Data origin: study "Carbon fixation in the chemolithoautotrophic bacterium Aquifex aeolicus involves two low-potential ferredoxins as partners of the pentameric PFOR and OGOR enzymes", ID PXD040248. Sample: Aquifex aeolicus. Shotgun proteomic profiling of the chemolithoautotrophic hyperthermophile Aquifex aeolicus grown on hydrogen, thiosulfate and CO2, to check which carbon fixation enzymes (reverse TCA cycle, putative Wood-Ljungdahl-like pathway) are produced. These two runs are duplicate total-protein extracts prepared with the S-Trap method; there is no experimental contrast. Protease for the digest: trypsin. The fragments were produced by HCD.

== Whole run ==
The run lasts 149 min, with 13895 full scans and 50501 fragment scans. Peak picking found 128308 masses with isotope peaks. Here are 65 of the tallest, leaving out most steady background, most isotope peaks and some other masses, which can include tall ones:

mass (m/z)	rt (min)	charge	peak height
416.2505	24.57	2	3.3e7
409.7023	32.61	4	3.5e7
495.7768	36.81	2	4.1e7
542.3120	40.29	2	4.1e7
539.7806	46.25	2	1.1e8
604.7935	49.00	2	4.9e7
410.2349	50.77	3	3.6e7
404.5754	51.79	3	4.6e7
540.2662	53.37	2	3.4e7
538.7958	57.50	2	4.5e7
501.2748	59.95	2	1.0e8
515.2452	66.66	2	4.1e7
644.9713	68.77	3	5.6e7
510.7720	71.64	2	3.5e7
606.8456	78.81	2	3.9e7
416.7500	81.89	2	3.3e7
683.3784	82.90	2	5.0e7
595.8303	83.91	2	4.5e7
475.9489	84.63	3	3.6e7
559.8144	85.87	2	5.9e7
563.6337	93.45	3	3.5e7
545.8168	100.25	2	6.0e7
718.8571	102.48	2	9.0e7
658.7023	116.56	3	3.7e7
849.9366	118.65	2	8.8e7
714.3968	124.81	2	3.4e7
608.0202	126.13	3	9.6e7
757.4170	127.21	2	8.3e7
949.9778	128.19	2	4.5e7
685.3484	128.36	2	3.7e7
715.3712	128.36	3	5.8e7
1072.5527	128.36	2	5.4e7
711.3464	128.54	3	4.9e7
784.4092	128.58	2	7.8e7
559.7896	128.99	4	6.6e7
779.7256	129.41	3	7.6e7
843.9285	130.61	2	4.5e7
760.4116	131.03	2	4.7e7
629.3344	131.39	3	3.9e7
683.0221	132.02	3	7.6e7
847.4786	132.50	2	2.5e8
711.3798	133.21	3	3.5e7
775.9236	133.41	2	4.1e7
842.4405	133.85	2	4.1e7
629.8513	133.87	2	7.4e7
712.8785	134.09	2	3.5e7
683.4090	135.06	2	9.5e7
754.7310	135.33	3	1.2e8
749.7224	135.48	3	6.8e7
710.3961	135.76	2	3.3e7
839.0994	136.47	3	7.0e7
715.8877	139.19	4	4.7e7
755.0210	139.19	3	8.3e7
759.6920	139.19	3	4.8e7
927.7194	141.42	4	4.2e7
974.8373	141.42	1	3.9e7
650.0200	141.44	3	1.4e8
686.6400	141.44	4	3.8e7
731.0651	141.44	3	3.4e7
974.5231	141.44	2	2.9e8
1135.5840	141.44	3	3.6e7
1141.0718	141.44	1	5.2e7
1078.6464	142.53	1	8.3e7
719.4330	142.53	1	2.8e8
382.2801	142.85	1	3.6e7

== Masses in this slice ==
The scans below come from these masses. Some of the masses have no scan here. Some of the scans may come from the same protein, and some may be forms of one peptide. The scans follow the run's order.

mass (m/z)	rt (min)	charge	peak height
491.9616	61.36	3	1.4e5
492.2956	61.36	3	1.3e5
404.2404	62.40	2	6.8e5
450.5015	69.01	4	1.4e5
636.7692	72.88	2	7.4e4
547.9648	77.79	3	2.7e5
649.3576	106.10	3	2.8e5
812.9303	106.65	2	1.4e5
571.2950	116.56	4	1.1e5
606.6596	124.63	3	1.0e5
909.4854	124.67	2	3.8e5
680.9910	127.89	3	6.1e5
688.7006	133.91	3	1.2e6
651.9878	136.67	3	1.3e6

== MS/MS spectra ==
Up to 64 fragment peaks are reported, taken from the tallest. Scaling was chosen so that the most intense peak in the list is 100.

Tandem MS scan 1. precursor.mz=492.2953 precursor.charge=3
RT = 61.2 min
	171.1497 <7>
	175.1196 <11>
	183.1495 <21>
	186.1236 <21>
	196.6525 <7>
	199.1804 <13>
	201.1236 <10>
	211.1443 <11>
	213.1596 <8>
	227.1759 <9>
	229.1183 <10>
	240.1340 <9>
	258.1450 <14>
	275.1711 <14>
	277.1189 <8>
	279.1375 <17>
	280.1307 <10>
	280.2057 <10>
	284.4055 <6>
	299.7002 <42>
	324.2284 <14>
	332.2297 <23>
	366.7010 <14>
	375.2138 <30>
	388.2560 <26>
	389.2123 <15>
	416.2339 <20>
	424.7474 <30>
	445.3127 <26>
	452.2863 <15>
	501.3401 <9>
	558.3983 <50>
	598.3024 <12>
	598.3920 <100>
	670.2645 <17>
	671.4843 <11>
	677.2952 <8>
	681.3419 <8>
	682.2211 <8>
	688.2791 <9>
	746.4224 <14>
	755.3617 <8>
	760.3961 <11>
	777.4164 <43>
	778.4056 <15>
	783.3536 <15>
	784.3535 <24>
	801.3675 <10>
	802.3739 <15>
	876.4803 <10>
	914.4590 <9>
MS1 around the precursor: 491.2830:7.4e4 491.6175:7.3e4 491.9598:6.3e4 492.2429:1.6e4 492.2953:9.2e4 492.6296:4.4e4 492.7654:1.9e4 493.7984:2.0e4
Fragment annotation:
258.1450  y2-NH3
275.1711  y2
299.7002  y5^2+
324.2284  int PIL
388.2560  y3
389.2123  b6^2+
452.2863  int PILQ
501.3401  y4
598.3920  y5
760.3961  b6-NH3
777.4164  b6
876.4803  b7
Candidates:
  KYKEEVVPILQK via the M+1 peak, 90%

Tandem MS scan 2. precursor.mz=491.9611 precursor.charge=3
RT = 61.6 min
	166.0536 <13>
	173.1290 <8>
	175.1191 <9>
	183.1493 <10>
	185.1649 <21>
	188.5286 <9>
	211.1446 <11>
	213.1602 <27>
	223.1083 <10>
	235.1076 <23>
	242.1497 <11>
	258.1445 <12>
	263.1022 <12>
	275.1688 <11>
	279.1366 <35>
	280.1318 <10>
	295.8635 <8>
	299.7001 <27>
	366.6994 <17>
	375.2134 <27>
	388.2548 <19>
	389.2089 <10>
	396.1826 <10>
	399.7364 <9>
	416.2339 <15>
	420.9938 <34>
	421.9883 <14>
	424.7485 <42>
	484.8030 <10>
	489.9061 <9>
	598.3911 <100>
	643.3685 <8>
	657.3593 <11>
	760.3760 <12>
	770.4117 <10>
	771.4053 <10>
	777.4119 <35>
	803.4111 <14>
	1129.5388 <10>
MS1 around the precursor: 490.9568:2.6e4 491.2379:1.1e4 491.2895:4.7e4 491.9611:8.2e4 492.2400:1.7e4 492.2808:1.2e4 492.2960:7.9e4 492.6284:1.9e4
Fragment annotation:
258.1445  y2-NH3
275.1688  y2
299.7001  y5^2+
388.2548  y3
389.2089  b6^2+
598.3911  y5
777.4119  b6
Candidates:
  KYKEEVVPILQK, 90%

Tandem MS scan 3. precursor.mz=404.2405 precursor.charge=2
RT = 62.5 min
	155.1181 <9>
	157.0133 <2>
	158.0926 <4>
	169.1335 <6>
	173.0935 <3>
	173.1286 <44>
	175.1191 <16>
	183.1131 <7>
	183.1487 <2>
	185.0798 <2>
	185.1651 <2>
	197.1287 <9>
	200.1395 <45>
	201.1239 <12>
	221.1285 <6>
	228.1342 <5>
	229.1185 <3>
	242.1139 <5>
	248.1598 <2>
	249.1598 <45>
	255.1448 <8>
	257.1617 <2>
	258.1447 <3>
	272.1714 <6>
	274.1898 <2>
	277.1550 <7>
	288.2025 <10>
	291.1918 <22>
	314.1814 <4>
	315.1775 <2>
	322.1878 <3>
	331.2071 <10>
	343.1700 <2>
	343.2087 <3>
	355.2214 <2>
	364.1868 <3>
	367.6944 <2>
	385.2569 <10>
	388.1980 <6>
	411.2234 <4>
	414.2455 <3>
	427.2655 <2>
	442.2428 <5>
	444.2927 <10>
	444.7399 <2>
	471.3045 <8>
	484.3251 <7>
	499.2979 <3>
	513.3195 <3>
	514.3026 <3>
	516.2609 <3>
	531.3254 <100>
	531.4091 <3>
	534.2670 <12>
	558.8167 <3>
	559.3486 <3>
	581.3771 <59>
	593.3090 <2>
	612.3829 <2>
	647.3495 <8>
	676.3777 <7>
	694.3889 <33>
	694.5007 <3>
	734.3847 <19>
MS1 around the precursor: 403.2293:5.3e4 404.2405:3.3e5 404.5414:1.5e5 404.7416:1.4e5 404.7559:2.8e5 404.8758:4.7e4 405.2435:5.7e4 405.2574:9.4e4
Fragment annotation:
158.0926  y1-NH3
175.1191  y1
249.1598  a2
257.1617  y2-NH3
258.1447  int SLG
274.1898  y2
277.1550  b2
314.1814  y3-NH3
331.2071  y3
364.1868  b3
427.2655  y4-NH3
444.2927  y4
513.3195  y5-H2O
514.3026  y5-NH3
531.3254  y5
676.3777  y6-H2O
694.3889  y6
Candidates:
  LYSLGVR, 99%

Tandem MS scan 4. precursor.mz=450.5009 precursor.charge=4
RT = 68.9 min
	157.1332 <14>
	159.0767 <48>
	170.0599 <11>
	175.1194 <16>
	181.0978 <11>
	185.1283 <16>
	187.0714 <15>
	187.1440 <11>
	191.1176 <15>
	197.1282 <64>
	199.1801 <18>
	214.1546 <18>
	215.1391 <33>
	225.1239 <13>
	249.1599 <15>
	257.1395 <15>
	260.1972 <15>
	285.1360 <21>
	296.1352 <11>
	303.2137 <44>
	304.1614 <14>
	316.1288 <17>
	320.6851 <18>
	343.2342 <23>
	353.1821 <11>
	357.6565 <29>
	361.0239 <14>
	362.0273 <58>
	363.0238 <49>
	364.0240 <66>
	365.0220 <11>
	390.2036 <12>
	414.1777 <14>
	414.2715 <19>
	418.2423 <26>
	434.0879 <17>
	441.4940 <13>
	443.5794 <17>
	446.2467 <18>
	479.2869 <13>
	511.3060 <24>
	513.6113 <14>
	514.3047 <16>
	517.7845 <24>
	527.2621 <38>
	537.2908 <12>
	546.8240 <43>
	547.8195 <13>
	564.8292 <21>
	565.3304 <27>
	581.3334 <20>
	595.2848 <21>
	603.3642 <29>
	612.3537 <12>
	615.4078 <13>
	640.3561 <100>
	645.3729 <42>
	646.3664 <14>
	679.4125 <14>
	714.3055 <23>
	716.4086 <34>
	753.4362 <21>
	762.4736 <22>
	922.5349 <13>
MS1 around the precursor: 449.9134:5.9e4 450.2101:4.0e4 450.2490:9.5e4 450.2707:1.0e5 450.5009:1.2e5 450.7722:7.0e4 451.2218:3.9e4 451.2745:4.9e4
Fragment annotation:
175.1194  y1
214.1546  a2
225.1239  b2-NH3
303.2137  y2
353.1821  b3-H2O
418.2423  y3
514.3047  y4-NH3
645.3729  y5
716.4086  y6
Candidates:
  QIEINKENIANLDKR via the M+1 peak, 80%
  other, 20%

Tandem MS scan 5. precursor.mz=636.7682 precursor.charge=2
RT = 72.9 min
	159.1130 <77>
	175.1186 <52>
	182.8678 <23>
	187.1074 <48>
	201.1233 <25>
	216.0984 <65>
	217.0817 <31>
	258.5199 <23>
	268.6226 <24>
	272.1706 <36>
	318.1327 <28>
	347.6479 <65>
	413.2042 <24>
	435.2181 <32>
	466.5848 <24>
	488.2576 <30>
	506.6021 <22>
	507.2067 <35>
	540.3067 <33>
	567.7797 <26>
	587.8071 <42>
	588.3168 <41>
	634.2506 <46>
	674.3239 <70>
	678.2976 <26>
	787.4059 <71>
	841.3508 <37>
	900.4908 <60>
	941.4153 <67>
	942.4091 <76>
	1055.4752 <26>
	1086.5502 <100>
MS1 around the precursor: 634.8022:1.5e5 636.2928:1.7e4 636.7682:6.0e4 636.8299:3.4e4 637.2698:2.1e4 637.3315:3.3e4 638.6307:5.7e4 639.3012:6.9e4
Fragment annotation: no ion series assigned
Candidates: no confident match

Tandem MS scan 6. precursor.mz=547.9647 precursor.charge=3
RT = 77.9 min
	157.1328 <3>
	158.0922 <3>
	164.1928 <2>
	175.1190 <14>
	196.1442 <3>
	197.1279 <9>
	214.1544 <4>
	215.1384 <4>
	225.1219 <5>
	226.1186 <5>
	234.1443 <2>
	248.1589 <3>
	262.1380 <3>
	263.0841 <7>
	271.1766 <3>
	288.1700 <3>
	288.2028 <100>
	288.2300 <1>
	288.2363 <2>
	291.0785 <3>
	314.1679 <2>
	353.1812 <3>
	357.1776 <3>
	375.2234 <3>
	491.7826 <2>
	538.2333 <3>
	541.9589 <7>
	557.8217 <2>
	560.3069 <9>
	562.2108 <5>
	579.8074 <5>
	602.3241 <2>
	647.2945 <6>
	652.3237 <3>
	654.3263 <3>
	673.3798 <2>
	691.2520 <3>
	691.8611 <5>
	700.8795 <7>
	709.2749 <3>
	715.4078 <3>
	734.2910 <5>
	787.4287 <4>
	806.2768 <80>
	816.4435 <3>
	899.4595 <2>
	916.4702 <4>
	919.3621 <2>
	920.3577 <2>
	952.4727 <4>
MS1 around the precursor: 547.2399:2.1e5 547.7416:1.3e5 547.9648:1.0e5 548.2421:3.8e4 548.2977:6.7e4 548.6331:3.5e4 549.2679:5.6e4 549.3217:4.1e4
Fragment annotation:
214.1544  a2
225.1219  b2-NH3
262.1380  y2
353.1812  b3-H2O
375.2234  y3
541.9589  precursor-H2O^3+
560.3069  y5
579.8074  y10^2+
673.3798  y6
691.8611  y12-H2O^2+
700.8795  y12^2+
787.4287  y7
899.4595  y8-NH3
916.4702  y8
952.4727  b8-NH3
Candidates:
  QIEINKENIANLDK, 99%

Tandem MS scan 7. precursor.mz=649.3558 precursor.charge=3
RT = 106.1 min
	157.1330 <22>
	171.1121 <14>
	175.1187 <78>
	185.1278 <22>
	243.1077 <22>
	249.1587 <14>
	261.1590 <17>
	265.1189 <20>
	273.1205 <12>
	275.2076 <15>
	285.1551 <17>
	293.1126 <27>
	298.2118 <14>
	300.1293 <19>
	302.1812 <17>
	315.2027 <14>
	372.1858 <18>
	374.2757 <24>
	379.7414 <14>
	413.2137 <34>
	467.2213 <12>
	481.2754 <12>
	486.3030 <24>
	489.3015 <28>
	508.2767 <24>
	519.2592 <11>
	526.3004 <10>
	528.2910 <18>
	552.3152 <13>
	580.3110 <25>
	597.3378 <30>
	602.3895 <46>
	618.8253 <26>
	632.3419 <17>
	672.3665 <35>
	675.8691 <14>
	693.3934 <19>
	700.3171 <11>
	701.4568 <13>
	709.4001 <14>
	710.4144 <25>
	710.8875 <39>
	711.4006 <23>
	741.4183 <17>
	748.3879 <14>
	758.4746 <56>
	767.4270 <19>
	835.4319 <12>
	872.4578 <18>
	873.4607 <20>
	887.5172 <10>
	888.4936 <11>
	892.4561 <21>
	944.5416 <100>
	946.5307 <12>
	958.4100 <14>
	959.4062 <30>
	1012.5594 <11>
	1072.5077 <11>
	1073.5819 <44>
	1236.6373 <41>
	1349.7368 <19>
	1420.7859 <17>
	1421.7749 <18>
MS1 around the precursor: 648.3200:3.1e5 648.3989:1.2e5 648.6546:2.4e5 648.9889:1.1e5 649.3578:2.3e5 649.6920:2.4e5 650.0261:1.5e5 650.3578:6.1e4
Fragment annotation:
157.1330  int IA-CO
171.1121  b2
185.1278  int IA
243.1077  int NQ
265.1189  int YE-CO
275.2076  y2
285.1551  b3
293.1126  int YE
298.2118  int IAL
300.1293  int GNQ
374.2757  y3
379.7414  y7^2+
413.2137  b4
489.3015  y4
526.3004  b5
528.2910  y10-H2O^2+
580.3110  b6-NH3
597.3378  b6
602.3895  y5
618.8253  y11^2+
693.3934  b7-NH3
701.4568  y6
710.4144  b7
710.8875  y13^2+
758.4746  y7
767.4270  y14^2+
887.5172  y8
944.5416  y9
1073.5819  y10
1236.6373  y11
1349.7368  y12
Candidates:
  LGNQIALYEGEGVIDVKK, 99%

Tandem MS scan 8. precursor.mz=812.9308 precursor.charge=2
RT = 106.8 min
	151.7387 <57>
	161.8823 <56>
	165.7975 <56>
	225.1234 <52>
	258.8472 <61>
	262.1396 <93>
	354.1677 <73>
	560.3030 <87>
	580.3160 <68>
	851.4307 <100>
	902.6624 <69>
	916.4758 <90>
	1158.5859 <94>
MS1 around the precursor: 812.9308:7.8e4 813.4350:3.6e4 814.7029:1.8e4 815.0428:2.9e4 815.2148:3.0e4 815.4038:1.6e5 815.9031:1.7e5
Against scan 6, this peptide measures about 17.03 Da lighter. The peaks in common include scan 6's y2, y5 and y8.
Fragment annotation:
225.1234  b2
262.1396  y2
354.1677  b3
560.3030  y5
916.4758  y8
Candidates:
  (pyro)-QIEINKENIANLDK, 90%

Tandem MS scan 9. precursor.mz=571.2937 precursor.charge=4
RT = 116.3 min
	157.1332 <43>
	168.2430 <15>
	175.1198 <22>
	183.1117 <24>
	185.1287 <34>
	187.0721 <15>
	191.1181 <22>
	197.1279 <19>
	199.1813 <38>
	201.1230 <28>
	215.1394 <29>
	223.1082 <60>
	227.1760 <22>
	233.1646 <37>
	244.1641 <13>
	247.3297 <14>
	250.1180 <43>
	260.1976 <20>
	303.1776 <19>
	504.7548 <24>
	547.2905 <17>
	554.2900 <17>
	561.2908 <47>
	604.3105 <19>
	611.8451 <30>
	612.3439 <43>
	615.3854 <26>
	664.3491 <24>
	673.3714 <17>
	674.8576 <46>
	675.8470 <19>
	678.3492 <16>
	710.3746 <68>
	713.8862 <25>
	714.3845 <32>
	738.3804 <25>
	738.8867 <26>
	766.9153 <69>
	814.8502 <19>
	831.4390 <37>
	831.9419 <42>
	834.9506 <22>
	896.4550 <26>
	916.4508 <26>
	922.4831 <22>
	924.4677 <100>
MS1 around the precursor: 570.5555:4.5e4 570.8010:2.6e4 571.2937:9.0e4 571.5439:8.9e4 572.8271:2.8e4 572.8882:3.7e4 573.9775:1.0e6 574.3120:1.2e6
Fragment annotation:
157.1332  a2
175.1198  y1
185.1287  b2
244.1641  a3
303.1776  y2
504.7548  y8^2+
561.2908  y9^2+
674.8576  y11^2+
710.3746  y12^2+
766.9153  y13^2+
831.4390  y14^2+
831.9419  y14^2+ M+1
916.4508  b9-H2O
924.4677  y16^2+
Candidates:
  IASYGEELANLIGERHPEQR, 99%

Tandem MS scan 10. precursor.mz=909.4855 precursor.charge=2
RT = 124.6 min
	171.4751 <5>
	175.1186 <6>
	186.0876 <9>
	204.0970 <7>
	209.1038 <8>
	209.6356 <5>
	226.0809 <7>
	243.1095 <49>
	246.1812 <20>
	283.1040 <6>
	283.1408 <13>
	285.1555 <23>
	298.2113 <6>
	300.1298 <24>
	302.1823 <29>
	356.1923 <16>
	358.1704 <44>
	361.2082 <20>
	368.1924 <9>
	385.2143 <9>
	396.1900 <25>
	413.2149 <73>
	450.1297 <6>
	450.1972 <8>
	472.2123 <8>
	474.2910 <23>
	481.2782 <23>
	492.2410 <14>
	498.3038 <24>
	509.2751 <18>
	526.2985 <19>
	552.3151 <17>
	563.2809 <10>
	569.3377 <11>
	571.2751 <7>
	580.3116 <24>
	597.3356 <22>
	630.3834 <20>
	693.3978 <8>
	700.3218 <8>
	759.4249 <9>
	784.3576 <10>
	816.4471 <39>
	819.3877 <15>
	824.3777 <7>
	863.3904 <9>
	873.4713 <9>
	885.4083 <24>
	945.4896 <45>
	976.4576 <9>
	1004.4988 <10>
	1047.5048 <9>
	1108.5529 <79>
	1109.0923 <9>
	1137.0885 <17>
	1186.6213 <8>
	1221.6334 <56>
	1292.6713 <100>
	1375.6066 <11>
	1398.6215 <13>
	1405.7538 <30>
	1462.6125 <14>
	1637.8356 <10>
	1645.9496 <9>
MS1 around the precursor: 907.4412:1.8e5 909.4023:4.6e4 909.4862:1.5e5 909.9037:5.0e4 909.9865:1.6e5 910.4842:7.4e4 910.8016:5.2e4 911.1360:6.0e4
Against scan 7, the neutral mass is about 128.09 Da lighter. The peaks in common include that scan's b3, b4, b5 and b6. Shifted by that mass: that scan's y3 to 246.1812 (y2 here), y4 to 361.2082 (y3 here), y5 to 474.2910 (y4 here), y7 to 630.3834 (y6 here), y8 to 759.4249 (y7 here).
Fragment annotation:
243.1095  int NQ
246.1812  y2
285.1555  b3
298.2113  int IAL
300.1298  int GNQ
356.1923  int NQI
361.2082  y3
396.1900  b4-NH3
413.2149  b4
474.2910  y4
498.3038  a5
509.2751  b5-NH3
526.2985  b5
569.3377  a6
580.3116  b6-NH3
597.3356  b6
630.3834  y6
693.3978  b7-NH3
759.4249  y7
816.4471  y8
945.4896  y9
1108.5529  y10
1221.6334  y11
1292.6713  y12
1405.7538  y13
Candidates:
  LGNQIALYEGEGVIDVK, 99%

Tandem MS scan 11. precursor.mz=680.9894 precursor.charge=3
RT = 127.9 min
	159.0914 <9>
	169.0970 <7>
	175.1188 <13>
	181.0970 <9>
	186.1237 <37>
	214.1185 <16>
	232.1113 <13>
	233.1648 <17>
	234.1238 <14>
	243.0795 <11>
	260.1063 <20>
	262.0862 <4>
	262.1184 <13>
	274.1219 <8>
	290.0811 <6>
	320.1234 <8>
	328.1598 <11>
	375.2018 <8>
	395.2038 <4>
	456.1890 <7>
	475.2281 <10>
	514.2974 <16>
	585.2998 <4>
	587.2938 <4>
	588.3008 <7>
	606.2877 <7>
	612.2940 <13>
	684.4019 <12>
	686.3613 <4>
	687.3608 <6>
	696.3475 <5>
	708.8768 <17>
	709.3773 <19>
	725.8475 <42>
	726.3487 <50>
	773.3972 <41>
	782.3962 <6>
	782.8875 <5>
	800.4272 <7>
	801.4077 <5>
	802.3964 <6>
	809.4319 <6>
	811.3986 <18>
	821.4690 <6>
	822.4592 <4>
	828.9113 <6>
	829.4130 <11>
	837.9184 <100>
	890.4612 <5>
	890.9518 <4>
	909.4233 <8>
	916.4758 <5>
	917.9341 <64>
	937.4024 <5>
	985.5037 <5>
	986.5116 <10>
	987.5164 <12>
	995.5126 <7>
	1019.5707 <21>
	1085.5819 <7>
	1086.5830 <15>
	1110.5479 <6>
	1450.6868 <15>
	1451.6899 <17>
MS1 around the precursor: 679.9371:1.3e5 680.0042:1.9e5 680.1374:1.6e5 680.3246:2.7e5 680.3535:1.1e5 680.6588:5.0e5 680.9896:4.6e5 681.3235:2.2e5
Fragment annotation: no ion series assigned
Candidates: unidentified

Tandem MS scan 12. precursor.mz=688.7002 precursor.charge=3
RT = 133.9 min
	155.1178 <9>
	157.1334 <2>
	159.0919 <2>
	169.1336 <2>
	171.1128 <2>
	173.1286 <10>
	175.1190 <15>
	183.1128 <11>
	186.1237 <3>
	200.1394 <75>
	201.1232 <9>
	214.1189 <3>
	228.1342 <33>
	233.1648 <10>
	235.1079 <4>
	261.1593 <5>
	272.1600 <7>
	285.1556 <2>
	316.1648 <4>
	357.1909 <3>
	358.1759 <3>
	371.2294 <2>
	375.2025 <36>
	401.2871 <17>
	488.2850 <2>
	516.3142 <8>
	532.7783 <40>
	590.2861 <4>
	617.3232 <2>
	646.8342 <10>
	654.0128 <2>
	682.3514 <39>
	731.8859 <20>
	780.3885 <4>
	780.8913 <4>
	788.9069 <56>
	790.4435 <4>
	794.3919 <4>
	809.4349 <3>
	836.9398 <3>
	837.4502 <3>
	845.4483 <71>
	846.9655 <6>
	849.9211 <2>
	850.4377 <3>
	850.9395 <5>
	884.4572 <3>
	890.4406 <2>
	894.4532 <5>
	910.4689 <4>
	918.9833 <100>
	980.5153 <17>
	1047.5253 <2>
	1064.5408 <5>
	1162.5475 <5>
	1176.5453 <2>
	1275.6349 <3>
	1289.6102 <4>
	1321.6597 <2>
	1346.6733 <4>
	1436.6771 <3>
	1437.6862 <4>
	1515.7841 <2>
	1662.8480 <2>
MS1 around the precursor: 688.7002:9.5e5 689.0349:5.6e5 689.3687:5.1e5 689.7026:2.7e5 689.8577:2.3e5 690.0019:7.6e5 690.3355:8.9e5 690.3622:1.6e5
Fragment annotation:
171.1128  int VA
175.1190  y1
186.1237  int NV-CO
200.1394  a2
214.1189  int NV
228.1342  b2
233.1648  int LF-CO
261.1593  int LF
285.1556  int NVA
357.1909  b3-H2O
358.1759  b3-NH3
375.2025  b3
401.2871  y3
488.2850  b4
516.3142  y4
532.7783  y9^2+
590.2861  y10^2+
646.8342  y11^2+
682.3514  y12^2+
731.8859  y13^2+
780.3885  y14-NH3^2+
780.8913  y14-NH3^2+ M+1
788.9069  y14^2+
836.9398  y15-NH3^2+
845.4483  y15^2+
884.4572  y8-NH3
910.4689  y16-NH3^2+
918.9833  y16^2+
1047.5253  y9-NH3
1064.5408  y9
1162.5475  y10-NH3
1275.6349  y11-NH3
1346.6733  y12-NH3
Candidates:
  NLFLNVAIDYGGRDDILR, 99%

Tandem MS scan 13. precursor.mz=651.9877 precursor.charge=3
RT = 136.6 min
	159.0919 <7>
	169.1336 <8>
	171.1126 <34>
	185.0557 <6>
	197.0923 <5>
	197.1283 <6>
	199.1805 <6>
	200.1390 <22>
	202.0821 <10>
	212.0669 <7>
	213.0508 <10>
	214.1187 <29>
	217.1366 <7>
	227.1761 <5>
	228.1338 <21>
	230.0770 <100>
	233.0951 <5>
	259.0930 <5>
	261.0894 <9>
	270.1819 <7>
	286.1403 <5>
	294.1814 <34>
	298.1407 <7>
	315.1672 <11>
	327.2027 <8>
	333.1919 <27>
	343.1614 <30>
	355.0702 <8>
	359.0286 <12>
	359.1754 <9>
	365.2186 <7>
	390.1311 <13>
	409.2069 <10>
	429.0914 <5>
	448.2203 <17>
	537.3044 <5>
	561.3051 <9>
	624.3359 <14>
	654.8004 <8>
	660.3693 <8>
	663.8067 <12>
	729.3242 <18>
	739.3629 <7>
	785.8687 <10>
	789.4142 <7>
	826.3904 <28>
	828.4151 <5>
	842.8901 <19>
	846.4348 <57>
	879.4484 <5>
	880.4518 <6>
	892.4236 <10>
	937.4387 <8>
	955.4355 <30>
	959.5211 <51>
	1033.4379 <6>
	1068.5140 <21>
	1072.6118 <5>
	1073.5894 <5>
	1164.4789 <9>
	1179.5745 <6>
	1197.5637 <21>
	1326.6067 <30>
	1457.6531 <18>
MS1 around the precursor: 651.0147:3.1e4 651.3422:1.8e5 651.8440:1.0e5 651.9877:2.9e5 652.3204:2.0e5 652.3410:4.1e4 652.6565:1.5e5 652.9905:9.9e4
Fragment annotation:
171.1126  b2
270.1819  b3
294.1814  y2
327.2027  int LVN
359.1754  int NLM
390.1311  int MEE
409.2069  y3
537.3044  y4
624.3359  y5
654.8004  y11-H2O^2+
663.8067  y11^2+
729.3242  y12^2+
739.3629  y6
785.8687  y13^2+
826.3904  y7
842.8901  y14^2+
892.4236  y15^2+
955.4355  y8
1068.5140  y9
1197.5637  y10
1326.6067  y11
1457.6531  y12
Candidates:
  GLVNLMEELESDSKDFK, 99%

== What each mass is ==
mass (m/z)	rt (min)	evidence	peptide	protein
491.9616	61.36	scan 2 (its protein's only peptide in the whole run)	KYKEEVVPILQK	rplE (rests on one peptide)
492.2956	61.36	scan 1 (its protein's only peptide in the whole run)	KYKEEVVPILQK via the M+1 peak	rplE (rests on one peptide)
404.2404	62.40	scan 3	LYSLGVR	uppS
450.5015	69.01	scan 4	QIEINKENIANLDKR via the M+1 peak (uncertain)	pal, if the peptide is right
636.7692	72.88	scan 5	unassigned	-
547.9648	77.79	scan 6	QIEINKENIANLDK	pal
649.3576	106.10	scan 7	LGNQIALYEGEGVIDVKK	dcd
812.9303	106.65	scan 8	(pyro)-QIEINKENIANLDK	pal
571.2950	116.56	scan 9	IASYGEELANLIGERHPEQR	pal
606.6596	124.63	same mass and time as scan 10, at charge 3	LGNQIALYEGEGVIDVK	dcd
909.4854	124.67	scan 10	LGNQIALYEGEGVIDVK	dcd
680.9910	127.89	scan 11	unassigned	-
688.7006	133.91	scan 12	NLFLNVAIDYGGRDDILR	uppS
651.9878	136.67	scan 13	GLVNLMEELESDSKDFK	uppS

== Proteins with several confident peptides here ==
- Scans 3, 12 and 13: 3 peptides of Isoprenyl transferase (uppS, O67291). These scans cover residues 88-94 and 107-141 of its 231 residues.
- Scans 6, 8 and 9: 2 peptides of Peptidoglycan associated lipoprotein (pal, O67903). These scans cover residues 53-66 and 176-195 of its 203 residues. Scan 4 may belong here too.
- Scans 7 and 10: 2 peptides of dCTP deaminase, dUMP-forming (dcd, O67539). These scans cover residues 36-53 of its 180 residues.